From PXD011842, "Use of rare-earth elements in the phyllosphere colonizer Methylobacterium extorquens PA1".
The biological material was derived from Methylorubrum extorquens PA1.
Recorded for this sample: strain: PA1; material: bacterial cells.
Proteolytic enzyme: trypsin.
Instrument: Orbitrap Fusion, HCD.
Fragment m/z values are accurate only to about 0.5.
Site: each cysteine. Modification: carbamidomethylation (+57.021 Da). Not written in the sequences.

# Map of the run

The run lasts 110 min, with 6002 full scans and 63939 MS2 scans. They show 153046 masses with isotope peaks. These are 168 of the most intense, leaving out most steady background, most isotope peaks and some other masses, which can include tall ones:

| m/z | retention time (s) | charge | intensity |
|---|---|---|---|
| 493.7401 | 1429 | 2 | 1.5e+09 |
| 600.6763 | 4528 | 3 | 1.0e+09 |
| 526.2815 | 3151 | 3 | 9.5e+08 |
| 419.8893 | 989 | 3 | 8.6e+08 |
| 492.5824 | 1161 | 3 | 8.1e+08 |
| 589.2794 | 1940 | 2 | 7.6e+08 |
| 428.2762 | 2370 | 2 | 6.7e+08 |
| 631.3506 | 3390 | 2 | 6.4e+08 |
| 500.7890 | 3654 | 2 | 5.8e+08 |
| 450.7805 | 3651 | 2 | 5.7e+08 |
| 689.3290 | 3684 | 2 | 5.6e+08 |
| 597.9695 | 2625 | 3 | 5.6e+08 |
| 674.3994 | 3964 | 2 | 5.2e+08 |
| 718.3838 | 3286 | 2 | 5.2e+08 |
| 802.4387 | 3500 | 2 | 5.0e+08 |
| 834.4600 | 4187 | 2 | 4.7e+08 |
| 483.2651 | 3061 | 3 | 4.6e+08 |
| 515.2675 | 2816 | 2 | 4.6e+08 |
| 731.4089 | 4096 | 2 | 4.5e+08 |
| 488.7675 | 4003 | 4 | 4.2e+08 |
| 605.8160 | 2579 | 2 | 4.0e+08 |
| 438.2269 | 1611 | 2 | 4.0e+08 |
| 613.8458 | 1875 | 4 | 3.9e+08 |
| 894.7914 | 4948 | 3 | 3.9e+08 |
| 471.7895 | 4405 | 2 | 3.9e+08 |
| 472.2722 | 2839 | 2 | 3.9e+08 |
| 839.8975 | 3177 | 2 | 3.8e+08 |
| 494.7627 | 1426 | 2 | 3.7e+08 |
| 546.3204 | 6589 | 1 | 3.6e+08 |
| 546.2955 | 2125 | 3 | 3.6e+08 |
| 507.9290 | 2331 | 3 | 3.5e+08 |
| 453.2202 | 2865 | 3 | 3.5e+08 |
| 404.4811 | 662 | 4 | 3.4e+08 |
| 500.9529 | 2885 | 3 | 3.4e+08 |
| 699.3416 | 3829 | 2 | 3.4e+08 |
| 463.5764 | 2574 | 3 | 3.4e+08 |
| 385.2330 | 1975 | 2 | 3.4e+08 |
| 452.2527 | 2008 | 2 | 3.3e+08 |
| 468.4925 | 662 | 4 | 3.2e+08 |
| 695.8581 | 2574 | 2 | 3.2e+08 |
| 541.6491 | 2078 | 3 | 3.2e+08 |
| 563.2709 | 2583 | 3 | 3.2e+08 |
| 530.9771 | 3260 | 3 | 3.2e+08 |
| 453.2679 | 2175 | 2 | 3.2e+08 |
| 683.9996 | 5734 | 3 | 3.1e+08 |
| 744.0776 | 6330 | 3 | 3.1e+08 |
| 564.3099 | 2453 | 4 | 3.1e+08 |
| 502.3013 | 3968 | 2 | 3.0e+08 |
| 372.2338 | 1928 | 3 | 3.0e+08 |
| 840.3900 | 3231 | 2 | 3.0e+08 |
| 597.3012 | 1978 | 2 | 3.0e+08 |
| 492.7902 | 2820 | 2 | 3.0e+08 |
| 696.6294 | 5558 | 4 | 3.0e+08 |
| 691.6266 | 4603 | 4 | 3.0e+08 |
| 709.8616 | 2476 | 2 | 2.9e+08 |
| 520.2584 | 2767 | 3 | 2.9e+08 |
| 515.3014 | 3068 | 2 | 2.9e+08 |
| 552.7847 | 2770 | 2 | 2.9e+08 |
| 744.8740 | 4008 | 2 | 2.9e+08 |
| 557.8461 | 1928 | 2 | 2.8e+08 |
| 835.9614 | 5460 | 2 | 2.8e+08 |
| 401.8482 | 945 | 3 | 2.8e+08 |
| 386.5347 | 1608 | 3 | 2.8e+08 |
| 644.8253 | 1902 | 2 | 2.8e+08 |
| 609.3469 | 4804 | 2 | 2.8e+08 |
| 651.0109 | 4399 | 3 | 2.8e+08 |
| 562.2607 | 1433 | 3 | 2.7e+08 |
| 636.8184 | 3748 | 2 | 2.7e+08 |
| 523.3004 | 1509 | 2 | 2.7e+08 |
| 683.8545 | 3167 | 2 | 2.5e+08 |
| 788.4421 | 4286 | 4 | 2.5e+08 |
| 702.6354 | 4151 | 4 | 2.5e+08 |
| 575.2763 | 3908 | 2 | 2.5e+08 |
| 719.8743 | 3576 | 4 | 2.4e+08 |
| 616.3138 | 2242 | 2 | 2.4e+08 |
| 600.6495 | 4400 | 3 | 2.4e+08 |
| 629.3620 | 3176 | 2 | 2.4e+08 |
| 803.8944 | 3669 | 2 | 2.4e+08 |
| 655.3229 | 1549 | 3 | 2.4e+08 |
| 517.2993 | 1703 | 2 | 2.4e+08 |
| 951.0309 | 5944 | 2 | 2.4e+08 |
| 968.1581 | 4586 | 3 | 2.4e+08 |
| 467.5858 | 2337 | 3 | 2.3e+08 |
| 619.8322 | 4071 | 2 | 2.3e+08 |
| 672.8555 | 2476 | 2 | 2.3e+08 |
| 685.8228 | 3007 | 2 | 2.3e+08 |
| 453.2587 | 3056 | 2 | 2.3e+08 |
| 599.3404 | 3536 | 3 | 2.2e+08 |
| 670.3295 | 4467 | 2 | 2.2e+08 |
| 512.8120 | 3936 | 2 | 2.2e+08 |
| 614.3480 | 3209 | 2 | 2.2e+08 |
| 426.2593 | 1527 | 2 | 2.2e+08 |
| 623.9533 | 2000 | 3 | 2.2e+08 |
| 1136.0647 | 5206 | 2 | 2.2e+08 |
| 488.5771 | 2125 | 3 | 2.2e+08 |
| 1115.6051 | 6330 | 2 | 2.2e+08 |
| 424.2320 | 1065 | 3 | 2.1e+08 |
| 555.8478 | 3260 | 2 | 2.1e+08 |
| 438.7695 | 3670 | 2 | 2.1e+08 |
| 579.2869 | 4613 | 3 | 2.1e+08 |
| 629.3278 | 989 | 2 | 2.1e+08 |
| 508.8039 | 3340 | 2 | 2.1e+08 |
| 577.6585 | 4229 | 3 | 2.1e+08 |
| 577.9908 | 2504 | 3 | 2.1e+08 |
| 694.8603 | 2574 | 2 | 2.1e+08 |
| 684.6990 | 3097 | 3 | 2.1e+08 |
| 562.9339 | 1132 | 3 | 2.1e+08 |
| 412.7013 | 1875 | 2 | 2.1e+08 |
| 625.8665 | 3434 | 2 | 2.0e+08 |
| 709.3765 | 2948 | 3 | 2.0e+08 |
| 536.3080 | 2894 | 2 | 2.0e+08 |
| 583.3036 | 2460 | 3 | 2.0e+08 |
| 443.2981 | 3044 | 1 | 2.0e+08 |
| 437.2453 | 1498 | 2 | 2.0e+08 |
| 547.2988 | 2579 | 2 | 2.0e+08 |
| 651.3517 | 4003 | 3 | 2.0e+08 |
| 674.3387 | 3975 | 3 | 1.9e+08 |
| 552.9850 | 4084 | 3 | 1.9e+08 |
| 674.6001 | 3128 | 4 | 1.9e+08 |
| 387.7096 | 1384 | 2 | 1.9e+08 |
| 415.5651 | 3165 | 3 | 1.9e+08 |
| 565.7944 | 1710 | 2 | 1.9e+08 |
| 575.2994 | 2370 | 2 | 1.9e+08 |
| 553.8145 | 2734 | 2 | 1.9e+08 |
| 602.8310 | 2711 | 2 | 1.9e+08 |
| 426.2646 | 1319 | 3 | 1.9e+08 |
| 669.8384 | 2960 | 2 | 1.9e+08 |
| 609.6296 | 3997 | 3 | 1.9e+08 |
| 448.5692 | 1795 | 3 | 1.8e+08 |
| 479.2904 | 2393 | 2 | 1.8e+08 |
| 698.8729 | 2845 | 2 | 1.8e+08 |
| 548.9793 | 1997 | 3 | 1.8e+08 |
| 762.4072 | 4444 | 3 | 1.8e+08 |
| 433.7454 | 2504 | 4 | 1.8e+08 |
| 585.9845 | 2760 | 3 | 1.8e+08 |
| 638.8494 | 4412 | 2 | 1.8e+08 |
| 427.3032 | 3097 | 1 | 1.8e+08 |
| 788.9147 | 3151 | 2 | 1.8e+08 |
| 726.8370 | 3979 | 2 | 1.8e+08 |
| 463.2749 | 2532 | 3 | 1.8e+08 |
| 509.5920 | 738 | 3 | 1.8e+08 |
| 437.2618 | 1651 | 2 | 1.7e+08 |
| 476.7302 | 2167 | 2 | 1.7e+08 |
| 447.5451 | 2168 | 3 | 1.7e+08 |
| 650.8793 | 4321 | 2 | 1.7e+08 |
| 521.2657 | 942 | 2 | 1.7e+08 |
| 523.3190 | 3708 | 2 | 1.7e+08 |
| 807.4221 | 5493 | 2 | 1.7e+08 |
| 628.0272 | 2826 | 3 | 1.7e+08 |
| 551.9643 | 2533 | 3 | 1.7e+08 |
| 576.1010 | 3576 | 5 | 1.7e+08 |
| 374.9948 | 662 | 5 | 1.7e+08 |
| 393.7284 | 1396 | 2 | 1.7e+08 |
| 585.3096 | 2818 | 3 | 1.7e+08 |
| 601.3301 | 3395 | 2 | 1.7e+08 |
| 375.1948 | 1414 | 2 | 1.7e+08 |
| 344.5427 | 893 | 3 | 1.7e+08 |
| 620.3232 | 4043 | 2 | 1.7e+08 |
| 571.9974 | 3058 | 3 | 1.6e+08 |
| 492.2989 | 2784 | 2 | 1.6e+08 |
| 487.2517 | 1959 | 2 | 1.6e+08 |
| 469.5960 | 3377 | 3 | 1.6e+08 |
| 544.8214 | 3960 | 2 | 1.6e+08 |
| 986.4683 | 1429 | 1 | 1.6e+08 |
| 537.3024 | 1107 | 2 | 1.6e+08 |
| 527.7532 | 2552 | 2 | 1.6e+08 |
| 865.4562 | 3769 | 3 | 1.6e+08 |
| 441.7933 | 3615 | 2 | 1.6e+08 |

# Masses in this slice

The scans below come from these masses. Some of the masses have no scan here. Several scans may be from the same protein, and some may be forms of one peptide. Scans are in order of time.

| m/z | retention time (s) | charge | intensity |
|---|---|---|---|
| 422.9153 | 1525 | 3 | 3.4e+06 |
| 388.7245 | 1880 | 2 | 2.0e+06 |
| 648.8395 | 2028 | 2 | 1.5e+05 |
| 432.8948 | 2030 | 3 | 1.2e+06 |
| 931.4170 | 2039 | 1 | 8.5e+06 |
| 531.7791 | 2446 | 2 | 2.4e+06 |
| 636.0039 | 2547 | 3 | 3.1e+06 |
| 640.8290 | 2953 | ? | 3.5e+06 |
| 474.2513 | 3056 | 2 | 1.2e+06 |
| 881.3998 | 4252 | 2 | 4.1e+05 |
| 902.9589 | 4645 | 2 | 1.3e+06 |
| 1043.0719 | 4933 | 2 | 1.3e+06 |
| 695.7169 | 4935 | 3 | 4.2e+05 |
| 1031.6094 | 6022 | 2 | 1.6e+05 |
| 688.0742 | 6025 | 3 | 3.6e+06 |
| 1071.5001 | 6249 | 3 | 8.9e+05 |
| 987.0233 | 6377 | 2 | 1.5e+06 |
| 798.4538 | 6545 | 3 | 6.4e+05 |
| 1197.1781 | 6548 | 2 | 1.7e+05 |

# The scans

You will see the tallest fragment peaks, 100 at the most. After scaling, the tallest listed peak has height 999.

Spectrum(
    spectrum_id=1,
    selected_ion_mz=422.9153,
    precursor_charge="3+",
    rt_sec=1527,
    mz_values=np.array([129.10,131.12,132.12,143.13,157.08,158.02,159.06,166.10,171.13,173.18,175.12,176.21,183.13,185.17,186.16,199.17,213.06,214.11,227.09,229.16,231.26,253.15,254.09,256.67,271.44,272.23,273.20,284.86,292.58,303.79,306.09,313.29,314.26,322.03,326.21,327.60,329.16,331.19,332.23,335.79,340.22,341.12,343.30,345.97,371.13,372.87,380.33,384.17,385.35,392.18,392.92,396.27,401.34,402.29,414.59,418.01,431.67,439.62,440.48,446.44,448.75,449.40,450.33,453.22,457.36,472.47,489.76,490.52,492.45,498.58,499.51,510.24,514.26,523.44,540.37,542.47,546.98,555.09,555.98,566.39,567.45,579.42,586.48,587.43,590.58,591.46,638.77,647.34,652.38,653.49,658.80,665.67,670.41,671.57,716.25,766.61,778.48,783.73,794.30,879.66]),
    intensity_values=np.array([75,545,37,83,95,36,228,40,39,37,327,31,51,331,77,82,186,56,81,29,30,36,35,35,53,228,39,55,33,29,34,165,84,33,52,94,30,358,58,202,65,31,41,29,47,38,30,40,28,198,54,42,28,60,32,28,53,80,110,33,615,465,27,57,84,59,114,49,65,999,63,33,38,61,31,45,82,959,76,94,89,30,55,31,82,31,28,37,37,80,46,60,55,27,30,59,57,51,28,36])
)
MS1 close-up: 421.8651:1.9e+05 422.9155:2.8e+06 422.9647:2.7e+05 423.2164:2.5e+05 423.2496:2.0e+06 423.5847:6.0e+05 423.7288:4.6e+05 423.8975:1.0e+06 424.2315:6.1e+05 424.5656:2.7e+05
First choice: SALVIISHDRR
Est. probability: 0.99
Alternatives: none
Source protein: ATP-binding protein Uup (uup, A0AAX3W9Y0, Methylorubrum extorquens)
Peak assignments: 175.12 = y1 | 331.19 = y2 | 670.41 = y5 | 335.79 = y5++ | 392.18 = y6++ | 448.75 = y7++ | 498.58 = y8++ | 555.09 = y9++ | 590.58 = y10++ | 159.06 = b2 | 272.23 = b3 | 371.13 = b4 | 546.98 = b10++ | 157.08 = y1-H2O | 313.29 = y2-H2O | 566.39 = y4-NH3 | 131.12 = a2 | 671.57 = y5 isotope

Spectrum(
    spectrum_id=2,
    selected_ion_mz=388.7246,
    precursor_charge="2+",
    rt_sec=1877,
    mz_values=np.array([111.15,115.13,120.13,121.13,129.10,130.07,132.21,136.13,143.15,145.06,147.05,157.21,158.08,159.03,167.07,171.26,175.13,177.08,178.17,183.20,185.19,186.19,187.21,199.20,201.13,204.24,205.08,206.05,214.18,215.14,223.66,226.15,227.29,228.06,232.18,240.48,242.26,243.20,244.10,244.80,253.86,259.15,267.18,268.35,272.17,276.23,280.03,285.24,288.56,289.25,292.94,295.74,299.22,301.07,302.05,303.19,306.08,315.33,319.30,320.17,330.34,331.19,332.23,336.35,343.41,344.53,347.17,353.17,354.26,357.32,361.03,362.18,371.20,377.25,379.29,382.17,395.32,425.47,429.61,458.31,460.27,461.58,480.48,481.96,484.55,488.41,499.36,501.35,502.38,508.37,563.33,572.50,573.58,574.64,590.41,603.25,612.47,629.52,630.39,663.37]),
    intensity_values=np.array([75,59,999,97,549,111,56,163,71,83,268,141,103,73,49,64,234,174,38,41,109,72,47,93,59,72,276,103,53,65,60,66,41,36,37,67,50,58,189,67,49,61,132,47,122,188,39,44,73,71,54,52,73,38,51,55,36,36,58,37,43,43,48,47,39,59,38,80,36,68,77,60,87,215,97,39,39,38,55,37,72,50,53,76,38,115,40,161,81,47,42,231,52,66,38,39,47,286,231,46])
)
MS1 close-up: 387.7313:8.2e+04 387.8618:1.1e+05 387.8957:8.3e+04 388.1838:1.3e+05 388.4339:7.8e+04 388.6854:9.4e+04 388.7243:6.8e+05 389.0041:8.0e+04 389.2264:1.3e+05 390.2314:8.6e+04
First choice: FGAIVNR
Est. probability: 0.90
Alternatives: none
Source protein: Uroporphyrinogen-III C-methyltransferase (cobA, A0AAX3WBM1, Methylorubrum extorquens)
Peak assignments: 175.13 = y1 | 289.25 = y2 | 501.35 = y4 | 572.50 = y5 | 629.52 = y6 | 205.08 = b2 | 276.23 = b3 | 488.41 = b5 | 157.21 = y1-H2O | 272.17 = y2-NH3 | 177.08 = a2 | 371.20 = b4-H2O or y3-NH3 | 573.58 = y5 isotope

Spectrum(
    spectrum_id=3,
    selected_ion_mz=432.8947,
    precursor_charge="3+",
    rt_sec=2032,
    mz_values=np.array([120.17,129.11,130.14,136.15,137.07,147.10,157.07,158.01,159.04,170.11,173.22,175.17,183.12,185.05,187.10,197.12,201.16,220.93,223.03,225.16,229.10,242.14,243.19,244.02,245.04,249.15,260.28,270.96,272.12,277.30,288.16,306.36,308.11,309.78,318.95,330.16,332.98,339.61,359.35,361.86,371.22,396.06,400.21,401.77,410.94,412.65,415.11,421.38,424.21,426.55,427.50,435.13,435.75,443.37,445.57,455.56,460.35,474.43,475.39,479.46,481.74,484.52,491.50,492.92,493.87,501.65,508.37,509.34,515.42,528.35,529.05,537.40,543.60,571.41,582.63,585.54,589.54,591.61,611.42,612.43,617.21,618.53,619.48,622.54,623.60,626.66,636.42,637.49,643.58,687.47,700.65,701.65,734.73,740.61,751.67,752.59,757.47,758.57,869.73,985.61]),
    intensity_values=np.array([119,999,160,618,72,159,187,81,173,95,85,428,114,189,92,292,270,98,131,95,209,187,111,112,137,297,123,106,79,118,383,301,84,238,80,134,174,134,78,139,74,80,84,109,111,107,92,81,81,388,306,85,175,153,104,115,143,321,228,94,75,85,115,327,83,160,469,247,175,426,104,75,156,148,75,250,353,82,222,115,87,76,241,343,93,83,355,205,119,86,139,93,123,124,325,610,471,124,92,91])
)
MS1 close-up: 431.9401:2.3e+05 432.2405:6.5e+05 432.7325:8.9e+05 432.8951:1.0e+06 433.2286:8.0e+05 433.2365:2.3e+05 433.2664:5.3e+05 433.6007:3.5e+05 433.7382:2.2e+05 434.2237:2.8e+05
First choice: KIADEEHWLR
Est. probability: 0.99
Alternatives: none
Source protein: ATP-binding protein Uup (uup, A0AAX3W9Y0, Methylorubrum extorquens)
Peak assignments: 175.17 = y1 | 288.16 = y2 | 474.43 = y3 | 611.42 = y4 | 306.36 = y4++ | 492.92 = y7++ | 528.35 = y8++ | 242.14 = b2 | 159.04 = imm(W) | 612.43 = y4 isotope

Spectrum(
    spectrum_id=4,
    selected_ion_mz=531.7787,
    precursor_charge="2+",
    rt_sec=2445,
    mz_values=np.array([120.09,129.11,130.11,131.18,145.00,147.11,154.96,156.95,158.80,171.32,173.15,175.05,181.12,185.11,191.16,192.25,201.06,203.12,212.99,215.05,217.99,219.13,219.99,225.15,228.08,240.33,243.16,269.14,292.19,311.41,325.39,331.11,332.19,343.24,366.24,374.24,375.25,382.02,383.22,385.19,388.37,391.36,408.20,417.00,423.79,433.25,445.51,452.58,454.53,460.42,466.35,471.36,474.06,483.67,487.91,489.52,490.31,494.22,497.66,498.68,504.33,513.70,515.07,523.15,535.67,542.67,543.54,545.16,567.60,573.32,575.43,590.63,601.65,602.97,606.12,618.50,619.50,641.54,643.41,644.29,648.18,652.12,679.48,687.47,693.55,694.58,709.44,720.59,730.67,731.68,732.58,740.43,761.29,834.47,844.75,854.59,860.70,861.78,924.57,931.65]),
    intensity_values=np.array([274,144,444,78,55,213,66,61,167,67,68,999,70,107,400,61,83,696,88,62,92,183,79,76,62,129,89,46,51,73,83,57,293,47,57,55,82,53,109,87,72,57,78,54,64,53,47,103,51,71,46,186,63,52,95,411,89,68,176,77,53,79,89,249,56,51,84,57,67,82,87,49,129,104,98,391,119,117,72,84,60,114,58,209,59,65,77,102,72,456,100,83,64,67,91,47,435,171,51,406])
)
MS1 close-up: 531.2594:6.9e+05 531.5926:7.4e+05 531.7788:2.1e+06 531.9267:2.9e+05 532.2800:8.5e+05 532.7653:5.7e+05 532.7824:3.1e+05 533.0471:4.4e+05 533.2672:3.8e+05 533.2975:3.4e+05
First choice: MAELETGIAK
Est. probability: 0.99
Alternatives: none
Source protein: ATP-binding protein Uup (uup, A0AAX3W9Y0, Methylorubrum extorquens)
Peak assignments: 147.11 = y1 | 388.37 = y4 | 489.52 = y5 | 618.50 = y6 | 731.68 = y7 | 860.70 = y8 | 931.65 = y9 | 203.12 = b2 | 332.19 = b3 | 445.51 = b4 | 471.36 = y5-H2O | 185.11 = b2-H2O | 175.05 = a2 | 523.15 = precursor-H2O++ | 619.50 = y6 isotope | 861.78 = y8 isotope

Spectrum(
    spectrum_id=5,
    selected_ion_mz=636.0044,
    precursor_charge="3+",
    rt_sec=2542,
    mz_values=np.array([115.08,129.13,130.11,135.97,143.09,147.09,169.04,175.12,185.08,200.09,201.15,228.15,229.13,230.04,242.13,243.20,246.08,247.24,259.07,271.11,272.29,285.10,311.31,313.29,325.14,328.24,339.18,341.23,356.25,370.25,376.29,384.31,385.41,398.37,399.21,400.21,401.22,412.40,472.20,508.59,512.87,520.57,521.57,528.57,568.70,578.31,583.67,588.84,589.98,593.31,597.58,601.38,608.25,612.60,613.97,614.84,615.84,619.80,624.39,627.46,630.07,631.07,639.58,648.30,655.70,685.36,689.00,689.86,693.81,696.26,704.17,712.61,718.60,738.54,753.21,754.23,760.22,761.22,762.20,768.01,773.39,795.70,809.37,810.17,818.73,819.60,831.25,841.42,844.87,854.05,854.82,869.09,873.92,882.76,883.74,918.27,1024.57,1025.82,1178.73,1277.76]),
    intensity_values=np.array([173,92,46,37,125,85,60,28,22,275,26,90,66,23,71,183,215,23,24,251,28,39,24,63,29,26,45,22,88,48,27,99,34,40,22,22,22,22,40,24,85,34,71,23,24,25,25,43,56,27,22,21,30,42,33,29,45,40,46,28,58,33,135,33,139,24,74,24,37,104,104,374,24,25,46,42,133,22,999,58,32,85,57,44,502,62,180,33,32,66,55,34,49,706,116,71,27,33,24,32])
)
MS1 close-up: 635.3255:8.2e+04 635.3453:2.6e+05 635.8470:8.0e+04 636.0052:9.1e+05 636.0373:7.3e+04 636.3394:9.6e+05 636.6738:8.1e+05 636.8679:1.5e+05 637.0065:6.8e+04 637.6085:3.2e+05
First choice: AAGAIVNAVDRPHLCDVK
Est. probability: 0.99
Alternatives: none
Source protein: Uroporphyrinogen-III C-methyltransferase (cobA, A0AAX3WBM1, Methylorubrum extorquens)
Peak assignments: 147.09 = y1 | 246.08 = y2 | 1024.57 = y8 | 512.87 = y8++ | 619.80 = y10++ | 655.70 = y11++ | 712.61 = y12++ | 762.20 = y13++ | 818.73 = y14++ | 854.05 = y15++ | 882.76 = y16++ | 143.09 = b2 | 200.09 = b3 | 271.11 = b4 | 773.39 = b15++ | 831.25 = b16++ | 129.13 = y1-H2O | 228.15 = y2-H2O | 115.08 = a2 | 243.20 = a4 | 356.25 = a5 | 384.31 = b5 or b9++

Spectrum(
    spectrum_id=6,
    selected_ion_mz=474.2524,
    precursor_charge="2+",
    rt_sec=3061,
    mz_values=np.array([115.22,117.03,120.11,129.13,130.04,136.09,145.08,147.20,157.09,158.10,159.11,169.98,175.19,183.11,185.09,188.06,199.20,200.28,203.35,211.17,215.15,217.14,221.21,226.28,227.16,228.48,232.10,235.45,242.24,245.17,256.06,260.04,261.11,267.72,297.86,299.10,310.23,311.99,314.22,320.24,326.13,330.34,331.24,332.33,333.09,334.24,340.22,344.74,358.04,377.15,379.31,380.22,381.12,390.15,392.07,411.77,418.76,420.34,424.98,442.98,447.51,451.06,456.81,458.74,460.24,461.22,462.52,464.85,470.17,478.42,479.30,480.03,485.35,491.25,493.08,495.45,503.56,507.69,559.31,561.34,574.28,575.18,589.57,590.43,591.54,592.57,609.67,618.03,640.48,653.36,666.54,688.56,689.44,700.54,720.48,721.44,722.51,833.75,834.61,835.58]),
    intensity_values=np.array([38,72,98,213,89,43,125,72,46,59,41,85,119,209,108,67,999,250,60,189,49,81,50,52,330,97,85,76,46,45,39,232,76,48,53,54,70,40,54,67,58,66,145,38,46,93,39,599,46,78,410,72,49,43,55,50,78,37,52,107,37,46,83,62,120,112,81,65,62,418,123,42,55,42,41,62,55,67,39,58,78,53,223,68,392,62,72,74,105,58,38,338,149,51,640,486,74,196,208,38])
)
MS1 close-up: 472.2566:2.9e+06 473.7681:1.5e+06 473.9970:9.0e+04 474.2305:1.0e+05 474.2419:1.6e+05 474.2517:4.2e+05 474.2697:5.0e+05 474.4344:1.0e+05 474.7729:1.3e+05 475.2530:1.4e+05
First choice: SGDPLVFGR
Est. probability: 0.99
Alternatives: none
Source protein: Uroporphyrinogen-III C-methyltransferase (cobA, A0AAX3WBM1, Methylorubrum extorquens)
Peak assignments: 175.19 = y1 | 379.31 = y3 | 478.42 = y4 | 591.54 = y5 | 688.56 = y6 | 344.74 = y6++ | 145.08 = b2 | 260.04 = b3 | 470.17 = b5 | 242.24 = b3-H2O | 232.10 = y2 or a3 | 120.11 = imm(F) | 380.22 = y3 isotope | 479.30 = y4 isotope | 592.57 = y5 isotope | 689.44 = y6 isotope

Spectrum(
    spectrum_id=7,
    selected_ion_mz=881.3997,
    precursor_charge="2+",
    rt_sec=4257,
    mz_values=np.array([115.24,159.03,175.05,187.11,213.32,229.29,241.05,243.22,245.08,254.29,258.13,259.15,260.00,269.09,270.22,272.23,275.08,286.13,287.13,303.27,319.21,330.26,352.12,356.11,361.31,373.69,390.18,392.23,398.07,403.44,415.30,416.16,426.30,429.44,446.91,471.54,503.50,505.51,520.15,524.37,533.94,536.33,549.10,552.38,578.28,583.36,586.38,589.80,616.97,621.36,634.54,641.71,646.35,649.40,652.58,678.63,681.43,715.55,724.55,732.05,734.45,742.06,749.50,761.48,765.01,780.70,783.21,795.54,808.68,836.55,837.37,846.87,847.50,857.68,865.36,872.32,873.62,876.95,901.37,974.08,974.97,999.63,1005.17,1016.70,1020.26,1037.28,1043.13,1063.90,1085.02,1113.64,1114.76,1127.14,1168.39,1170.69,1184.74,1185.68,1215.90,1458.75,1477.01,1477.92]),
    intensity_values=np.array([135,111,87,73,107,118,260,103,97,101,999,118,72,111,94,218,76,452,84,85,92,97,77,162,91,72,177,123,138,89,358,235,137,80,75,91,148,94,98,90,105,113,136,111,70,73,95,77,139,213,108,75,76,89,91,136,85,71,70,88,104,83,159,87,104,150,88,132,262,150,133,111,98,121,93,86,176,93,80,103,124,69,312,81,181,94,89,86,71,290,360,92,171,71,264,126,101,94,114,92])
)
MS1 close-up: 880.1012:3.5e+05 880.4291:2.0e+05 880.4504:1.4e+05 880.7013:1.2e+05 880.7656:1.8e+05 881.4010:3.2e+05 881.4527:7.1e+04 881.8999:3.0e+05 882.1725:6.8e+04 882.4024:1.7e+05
First choice: WVEYAGGYSDMLSQR
Est. probability: 0.99
Alternatives: none
Source protein: ATP-binding protein Uup (uup, A0AAX3W9Y0, Methylorubrum extorquens)
Peak assignments: 175.05 = y1 | 303.27 = y2 | 390.18 = y3 | 503.50 = y4 | 634.54 = y5 | 749.50 = y6 | 836.55 = y7 | 999.63 = y8 | 1113.64 = y10 | 1184.74 = y11 | 286.13 = b2 | 415.30 = b3 | 578.28 = b4 | 649.40 = b5 | 1458.75 = y13-H2O | 258.13 = a2 | 621.36 = a5 | 1185.68 = y11 isotope

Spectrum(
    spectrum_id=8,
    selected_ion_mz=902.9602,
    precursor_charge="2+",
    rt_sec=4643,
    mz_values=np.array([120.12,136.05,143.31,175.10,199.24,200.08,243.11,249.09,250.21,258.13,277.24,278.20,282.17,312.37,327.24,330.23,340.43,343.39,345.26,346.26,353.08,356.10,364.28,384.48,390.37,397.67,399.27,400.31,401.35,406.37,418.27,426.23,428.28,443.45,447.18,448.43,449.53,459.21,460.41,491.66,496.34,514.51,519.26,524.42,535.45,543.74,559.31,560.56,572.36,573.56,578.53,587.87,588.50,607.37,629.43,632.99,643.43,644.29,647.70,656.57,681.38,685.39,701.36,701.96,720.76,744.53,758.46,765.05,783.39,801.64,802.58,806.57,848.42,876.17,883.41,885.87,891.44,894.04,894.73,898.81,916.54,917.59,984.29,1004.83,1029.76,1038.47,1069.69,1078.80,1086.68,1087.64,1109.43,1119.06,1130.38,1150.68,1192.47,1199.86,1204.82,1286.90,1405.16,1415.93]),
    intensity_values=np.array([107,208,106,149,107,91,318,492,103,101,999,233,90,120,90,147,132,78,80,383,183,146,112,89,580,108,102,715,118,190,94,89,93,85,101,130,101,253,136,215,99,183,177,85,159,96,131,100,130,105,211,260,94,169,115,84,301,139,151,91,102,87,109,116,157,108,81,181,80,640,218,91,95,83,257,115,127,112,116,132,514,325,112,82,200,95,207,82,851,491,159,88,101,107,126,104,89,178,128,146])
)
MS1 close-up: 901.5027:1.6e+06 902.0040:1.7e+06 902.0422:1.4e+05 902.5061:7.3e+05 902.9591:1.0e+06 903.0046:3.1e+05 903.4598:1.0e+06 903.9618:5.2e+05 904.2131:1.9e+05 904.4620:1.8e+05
First choice: YLLESLGLDGTENPQR
Est. probability: 0.99
Alternatives: none
Source protein: ATP-binding protein Uup (uup, A0AAX3W9Y0, Methylorubrum extorquens)
Peak assignments: 175.10 = y1 | 400.31 = y3 | 514.51 = y4 | 643.43 = y5 | 744.53 = y6 | 801.64 = y7 | 916.54 = y8 | 1029.76 = y9 | 1086.68 = y10 | 1199.86 = y11 | 1286.90 = y12 | 1415.93 = y13 | 765.05 = y14++ | 277.24 = b2 | 390.37 = b3 | 519.26 = b4 | 496.34 = y4-H2O | 588.50 = b5-H2O | 758.46 = b7-H2O | 578.53 = a5 | 894.04 = precursor-H2O++ | 401.35 = y3 isotope | 644.29 = y5 isotope | 802.58 = y7 isotope | 917.59 = y8 isotope | 1087.64 = y10 isotope

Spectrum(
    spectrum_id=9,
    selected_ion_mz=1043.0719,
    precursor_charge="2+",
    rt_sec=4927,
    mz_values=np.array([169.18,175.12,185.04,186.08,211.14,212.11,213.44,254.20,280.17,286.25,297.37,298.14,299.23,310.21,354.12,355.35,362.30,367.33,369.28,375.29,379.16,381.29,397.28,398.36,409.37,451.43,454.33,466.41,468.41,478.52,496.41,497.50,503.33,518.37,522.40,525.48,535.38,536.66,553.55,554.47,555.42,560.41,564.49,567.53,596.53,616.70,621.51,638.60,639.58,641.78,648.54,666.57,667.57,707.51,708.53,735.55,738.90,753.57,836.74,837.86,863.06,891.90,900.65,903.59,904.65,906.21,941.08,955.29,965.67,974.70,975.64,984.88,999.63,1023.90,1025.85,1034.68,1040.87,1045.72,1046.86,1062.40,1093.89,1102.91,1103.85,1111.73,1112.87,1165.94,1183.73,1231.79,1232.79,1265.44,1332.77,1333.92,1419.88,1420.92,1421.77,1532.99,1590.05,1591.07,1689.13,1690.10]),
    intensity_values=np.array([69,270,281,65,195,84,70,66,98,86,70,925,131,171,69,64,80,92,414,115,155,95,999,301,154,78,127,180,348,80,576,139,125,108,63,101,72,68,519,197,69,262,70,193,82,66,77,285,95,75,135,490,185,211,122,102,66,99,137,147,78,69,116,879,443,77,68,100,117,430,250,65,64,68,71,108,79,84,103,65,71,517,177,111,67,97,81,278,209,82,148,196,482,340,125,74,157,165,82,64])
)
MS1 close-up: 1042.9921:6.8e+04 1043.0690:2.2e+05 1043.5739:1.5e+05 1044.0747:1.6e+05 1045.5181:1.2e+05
First choice: SPLVVGISTEGAAPVFGQTVR
Est. probability: 0.99
Alternatives: none
Source protein: Uroporphyrinogen-III C-methyltransferase (cobA, A0AAX3WBM1, Methylorubrum extorquens)
Peak assignments: 175.12 = y1 | 375.29 = y3 | 503.33 = y4 | 560.41 = y5 | 707.51 = y6 | 903.59 = y8 | 974.70 = y9 | 1045.72 = y10 | 1102.91 = y11 | 1231.79 = y12 | 616.70 = y12++ | 1332.77 = y13 | 1419.88 = y14 | 1532.99 = y15 | 1590.05 = y16 | 1689.13 = y17 | 999.63 = y20++ | 185.04 = b2 | 298.14 = b3 | 397.28 = b4 | 496.41 = b5 | 553.55 = b6 | 666.57 = b7 | 753.57 = b8 | 1040.87 = b11 | 1111.73 = b12 | 280.17 = b3-H2O | 379.16 = b4-H2O | 478.52 = b5-H2O | 535.38 = b6-H2O | 648.54 = b7-H2O | 735.55 = b8-H2O | 836.74 = b9-H2O | 965.67 = b10-H2O | 1093.89 = b12-H2O | 369.28 = a4 | 468.41 = a5 | 525.48 = a6 | 638.60 = a7 | 398.36 = b4 isotope | 497.50 = b5 isotope | 554.47 = b6 isotope | 667.57 = b7 isotope | 708.53 = y6 isotope | 904.65 = y8 isotope | 975.64 = y9 isotope | 1103.85 = y11 isotope | 1112.87 = b12 isotope | 1232.79 = y12 isotope | 1420.92 = y14 isotope | 1591.07 = y16 isotope | 1690.10 = y17 isotope

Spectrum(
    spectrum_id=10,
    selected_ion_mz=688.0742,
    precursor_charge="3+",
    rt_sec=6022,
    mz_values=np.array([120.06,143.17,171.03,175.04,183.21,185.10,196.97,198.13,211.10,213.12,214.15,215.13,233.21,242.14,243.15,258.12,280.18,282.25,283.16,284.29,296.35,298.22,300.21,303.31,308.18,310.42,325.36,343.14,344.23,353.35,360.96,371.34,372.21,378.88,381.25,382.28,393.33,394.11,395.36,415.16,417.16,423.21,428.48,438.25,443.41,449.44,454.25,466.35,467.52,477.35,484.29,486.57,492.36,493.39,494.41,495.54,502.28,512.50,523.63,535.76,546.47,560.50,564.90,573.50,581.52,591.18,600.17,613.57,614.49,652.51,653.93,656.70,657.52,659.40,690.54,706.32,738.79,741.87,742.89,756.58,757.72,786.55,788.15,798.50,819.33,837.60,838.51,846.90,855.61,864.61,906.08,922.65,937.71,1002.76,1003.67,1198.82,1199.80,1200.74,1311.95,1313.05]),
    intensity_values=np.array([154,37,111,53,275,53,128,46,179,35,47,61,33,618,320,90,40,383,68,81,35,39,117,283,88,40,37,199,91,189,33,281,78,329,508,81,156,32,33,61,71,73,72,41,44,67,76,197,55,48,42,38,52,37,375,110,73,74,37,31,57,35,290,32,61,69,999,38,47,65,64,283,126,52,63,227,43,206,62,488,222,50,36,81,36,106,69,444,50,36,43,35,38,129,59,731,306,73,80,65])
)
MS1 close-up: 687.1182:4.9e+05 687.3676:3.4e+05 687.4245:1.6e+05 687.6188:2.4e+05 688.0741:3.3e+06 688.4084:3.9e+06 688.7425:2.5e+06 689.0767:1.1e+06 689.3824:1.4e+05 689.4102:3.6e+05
First choice: AGLEPLAVLPVFVPLQDKR
Est. probability: 0.98
Alternatives: none
Source protein: Uroporphyrinogen-III C-methyltransferase (cobA, A0AAX3WBM1, Methylorubrum extorquens)
Peak assignments: 303.31 = y2 | 546.47 = y4 | 659.40 = y5 | 756.58 = y6 | 378.88 = y6++ | 855.61 = y7 | 1002.76 = y8 | 1198.82 = y10 | 600.17 = y10++ | 1311.95 = y11 | 656.70 = y11++ | 706.32 = y12++ | 741.87 = y13++ | 846.90 = y15++ | 564.90 = y15+++ | 242.14 = b3 | 371.34 = b4 | 581.52 = b6 | 652.51 = b7 | 864.61 = b9 | 353.35 = b4-H2O | 837.60 = y7-H2O or y15-H2O++ | 120.06 = imm(F) | 372.21 = b4 isotope | 757.72 = y6 isotope | 1003.67 = y8 isotope | 1199.80 = y10 isotope | 1313.05 = y11 isotope

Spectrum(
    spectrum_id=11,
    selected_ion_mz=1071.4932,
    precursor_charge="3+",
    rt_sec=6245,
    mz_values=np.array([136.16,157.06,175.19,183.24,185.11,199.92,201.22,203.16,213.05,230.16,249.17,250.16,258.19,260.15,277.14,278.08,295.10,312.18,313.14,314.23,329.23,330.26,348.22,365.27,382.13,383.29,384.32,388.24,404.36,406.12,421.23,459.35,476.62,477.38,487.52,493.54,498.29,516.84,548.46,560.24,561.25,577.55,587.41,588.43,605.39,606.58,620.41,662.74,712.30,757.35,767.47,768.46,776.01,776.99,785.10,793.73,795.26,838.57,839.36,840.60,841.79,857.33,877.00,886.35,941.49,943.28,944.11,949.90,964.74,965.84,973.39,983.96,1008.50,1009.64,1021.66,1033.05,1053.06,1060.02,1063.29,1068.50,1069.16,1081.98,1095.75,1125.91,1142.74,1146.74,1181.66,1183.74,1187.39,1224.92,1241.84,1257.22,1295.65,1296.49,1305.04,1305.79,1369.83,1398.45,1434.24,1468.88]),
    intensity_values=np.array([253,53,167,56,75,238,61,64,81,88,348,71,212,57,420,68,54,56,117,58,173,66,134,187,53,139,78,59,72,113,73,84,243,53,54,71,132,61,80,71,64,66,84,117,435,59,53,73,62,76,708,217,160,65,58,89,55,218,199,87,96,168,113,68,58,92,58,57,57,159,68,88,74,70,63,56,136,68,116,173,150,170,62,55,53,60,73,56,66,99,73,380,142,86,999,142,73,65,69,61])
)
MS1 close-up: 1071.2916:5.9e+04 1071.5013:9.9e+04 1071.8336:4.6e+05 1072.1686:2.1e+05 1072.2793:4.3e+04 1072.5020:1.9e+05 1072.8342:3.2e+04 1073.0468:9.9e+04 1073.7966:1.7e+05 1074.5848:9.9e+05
First choice: YLAQEPDFSGFETTLAFAESGLAPGDDAHR
Est. probability: 0.90
Alternatives: none
Source protein: ATP-binding protein Uup (uup, A0AAX3W9Y0, Methylorubrum extorquens)
Peak assignments: 175.19 = y1 | 312.18 = y2 | 383.29 = y3 | 498.29 = y4 | 767.47 = y7 | 838.57 = y8 | 1008.50 = y10 | 548.46 = y11++ | 1295.65 = y13 | 757.35 = y15++ | 1053.06 = y20++ | 1081.98 = y21++ | 1305.04 = y25++ | 1468.88 = y28++ | 277.14 = b2 | 348.22 = b3 | 605.39 = b5 | 365.27 = y3-H2O | 459.35 = b4-NH3 | 587.41 = b5-H2O | 588.43 = b5-NH3 | 877.00 = b16-H2O++ | 249.17 = a2 | 136.16 = imm(Y) | 606.58 = b5 isotope | 768.46 = y7 isotope | 1296.49 = y13 isotope

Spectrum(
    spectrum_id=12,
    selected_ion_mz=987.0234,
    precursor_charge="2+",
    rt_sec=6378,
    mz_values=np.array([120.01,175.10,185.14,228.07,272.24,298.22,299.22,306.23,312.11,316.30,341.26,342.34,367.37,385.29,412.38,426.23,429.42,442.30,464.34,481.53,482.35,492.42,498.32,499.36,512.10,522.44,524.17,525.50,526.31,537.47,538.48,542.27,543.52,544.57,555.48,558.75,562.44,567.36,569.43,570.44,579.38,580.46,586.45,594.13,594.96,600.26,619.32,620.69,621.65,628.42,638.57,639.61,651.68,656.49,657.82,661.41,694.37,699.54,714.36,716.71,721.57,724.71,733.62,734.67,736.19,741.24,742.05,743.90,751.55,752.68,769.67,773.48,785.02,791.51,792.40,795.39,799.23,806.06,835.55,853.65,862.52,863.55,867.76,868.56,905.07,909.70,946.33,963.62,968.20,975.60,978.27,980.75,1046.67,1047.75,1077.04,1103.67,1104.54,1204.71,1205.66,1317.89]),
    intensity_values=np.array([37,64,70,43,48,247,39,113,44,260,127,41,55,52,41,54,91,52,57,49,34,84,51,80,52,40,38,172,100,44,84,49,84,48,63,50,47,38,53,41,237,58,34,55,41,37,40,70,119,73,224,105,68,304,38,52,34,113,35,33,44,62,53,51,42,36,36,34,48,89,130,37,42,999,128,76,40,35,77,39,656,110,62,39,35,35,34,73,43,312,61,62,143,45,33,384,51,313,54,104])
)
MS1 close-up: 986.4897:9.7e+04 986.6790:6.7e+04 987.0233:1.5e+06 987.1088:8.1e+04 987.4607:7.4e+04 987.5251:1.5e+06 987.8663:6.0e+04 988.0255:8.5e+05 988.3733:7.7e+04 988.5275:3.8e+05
First choice: TTLINLLTGALAPDSGEMR
Est. probability: 0.99
Alternatives: none
Source protein: ATP-binding protein Uup (uup, A0AAX3W9Y0, Methylorubrum extorquens)
Peak assignments: 306.23 = y2 | 492.42 = y4 | 579.38 = y5 | 694.37 = y6 | 791.51 = y7 | 862.52 = y8 | 975.60 = y9 | 1046.67 = y10 | 1103.67 = y11 | 1204.71 = y12 | 1317.89 = y13 | 316.30 = b3 | 429.42 = b4 | 543.52 = b5 | 656.49 = b6 | 769.67 = b7 | 562.44 = y5-NH3 | 185.14 = b2-H2O | 298.22 = b3-H2O | 525.50 = b5-H2O | 638.57 = b6-H2O | 751.55 = b7-H2O | 752.68 = b7-NH3 | 853.65 = b8-NH3 | 909.70 = b9-H2O | 980.75 = b10-H2O | 580.46 = y5 isotope | 792.40 = y7 isotope | 863.55 = y8 isotope | 1047.75 = y10 isotope | 1104.54 = y11 isotope | 1205.66 = y12 isotope

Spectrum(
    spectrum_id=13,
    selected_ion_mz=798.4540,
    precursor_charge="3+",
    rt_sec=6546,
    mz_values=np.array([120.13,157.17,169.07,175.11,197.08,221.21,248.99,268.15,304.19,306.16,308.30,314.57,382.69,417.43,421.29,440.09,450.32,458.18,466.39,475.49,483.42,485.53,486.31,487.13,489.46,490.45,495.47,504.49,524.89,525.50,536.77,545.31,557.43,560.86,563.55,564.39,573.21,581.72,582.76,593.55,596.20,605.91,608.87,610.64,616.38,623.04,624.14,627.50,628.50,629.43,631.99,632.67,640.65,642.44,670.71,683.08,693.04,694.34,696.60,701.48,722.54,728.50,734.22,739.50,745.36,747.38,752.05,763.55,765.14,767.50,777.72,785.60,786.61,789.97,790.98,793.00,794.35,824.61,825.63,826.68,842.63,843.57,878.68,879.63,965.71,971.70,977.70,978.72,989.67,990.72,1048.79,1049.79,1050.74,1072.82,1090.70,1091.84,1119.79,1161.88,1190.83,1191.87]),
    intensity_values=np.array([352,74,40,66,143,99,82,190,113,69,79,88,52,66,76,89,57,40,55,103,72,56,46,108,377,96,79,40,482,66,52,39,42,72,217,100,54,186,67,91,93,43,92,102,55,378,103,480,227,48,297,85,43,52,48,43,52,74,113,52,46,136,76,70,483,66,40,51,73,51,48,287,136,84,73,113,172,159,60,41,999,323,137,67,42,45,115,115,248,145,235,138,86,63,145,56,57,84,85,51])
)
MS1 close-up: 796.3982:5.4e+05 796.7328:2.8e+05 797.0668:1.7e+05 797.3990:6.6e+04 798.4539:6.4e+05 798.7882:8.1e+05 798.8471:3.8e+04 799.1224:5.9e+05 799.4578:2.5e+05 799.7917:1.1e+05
First choice: AAPPLLTLQDVALTFGGTPLIER
Est. probability: 0.99
Alternatives: none
Source protein: ATP-binding protein Uup (uup, A0AAX3W9Y0, Methylorubrum extorquens)
Peak assignments: 304.19 = y2 | 417.43 = y3 | 627.50 = y5 | 314.57 = y5++ | 728.50 = y6 | 785.60 = y7 | 842.63 = y8 | 989.67 = y9 | 1090.70 = y10 | 745.36 = y14++ | 1161.88 = y22++ | 450.32 = b5 | 563.55 = b6 | 777.72 = b8 | 1119.79 = b11 | 1190.83 = b12 | 596.20 = b12++ | 157.17 = y1-H2O | 971.70 = y9-H2O | 593.55 = y11-H2O++ | 824.61 = y8-H2O or b17-H2O++ | 120.13 = imm(F) | 564.39 = b6 isotope | 628.50 = y5 isotope | 786.61 = y7 isotope | 843.57 = y8 isotope | 990.72 = y9 isotope | 1091.84 = y10 isotope | 1191.87 = b12 isotope

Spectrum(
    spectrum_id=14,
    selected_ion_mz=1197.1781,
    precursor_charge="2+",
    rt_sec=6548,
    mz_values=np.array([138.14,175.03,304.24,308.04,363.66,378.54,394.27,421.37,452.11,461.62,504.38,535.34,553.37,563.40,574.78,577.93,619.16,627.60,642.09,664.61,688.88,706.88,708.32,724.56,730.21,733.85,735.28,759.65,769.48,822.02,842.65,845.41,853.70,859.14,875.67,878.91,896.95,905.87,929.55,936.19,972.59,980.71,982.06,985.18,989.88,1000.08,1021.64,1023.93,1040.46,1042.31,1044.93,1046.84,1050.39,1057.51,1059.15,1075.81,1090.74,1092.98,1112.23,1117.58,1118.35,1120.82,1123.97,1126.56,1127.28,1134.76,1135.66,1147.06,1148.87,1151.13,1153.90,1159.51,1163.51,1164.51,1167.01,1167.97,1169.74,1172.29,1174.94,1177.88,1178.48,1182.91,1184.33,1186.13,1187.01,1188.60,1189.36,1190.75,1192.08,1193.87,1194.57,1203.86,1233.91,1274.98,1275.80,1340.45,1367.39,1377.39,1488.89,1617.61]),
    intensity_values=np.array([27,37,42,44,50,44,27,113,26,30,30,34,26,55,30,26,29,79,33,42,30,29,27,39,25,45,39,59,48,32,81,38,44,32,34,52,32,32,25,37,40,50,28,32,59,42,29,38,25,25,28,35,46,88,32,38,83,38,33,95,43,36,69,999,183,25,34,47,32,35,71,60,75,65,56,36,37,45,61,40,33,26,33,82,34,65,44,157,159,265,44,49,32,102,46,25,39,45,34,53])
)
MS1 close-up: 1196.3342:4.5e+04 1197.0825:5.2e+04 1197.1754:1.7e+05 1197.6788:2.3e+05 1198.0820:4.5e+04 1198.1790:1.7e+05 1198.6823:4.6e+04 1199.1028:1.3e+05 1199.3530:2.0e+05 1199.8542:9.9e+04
The same neutral mass as scan 13, at another charge and at about the same time. Shared peaks include that scan's b6, b12, y2, y5, y8, y9 and y10.
First choice: AAPPLLTLQDVALTFGGTPLIER
Est. probability: 0.99
Alternatives: none
Source protein: ATP-binding protein Uup (uup, A0AAX3W9Y0, Methylorubrum extorquens)
Peak assignments: 304.24 = y2 | 627.60 = y5 | 842.65 = y8 | 989.88 = y9 | 1090.74 = y10 | 1203.86 = y11 | 1274.98 = y12 | 1488.89 = y14 | 1126.56 = y21++ | 563.40 = b6 | 664.61 = b7 | 905.87 = b9 | 1190.75 = b12 | 1117.58 = y21-H2O++ | 759.65 = b8-H2O | 1275.80 = y12 isotope

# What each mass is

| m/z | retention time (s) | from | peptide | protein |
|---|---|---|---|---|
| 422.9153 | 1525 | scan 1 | SALVIISHDRR | uup |
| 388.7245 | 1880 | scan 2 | FGAIVNR | cobA |
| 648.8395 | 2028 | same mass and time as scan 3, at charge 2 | KIADEEHWLR | uup |
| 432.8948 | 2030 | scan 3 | KIADEEHWLR | uup |
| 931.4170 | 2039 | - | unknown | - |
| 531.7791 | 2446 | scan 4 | MAELETGIAK | uup |
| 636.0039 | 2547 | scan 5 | AAGAIVNAVDRPHLCDVK | cobA |
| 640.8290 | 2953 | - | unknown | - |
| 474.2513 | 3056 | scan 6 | SGDPLVFGR | cobA |
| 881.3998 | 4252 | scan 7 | WVEYAGGYSDMLSQR | uup |
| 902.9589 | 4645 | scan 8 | YLLESLGLDGTENPQR | uup |
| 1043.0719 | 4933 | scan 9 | SPLVVGISTEGAAPVFGQTVR | cobA |
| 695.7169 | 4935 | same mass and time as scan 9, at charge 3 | SPLVVGISTEGAAPVFGQTVR | cobA |
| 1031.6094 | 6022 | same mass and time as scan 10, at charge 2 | AGLEPLAVLPVFVPLQDKR | cobA |
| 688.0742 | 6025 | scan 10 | AGLEPLAVLPVFVPLQDKR | cobA |
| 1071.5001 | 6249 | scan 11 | YLAQEPDFSGFETTLAFAESGLAPGDDAHR | uup |
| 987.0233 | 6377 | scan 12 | TTLINLLTGALAPDSGEMR | uup |
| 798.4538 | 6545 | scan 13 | AAPPLLTLQDVALTFGGTPLIER | uup |
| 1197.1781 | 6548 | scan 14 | AAPPLLTLQDVALTFGGTPLIER | uup |

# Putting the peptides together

- Scans 1, 3, 4, 7, 8, 11, 12, 13 and 14: 8 peptides of ATP-binding protein Uup (uup, A0AAX3W9Y0, Methylorubrum extorquens). These scans cover residues 2-24, 73-102, 105-120, 168-178, 226-235, 323-341, 481-495 and 547-556 of its 607 residues.
- Scans 2, 5, 6, 9 and 10: 5 peptides of Uroporphyrinogen-III C-methyltransferase (cobA, A0AAX3WBM1, Methylorubrum extorquens). These scans cover residues 12-30, 114-159 and 317-325 of its 485 residues.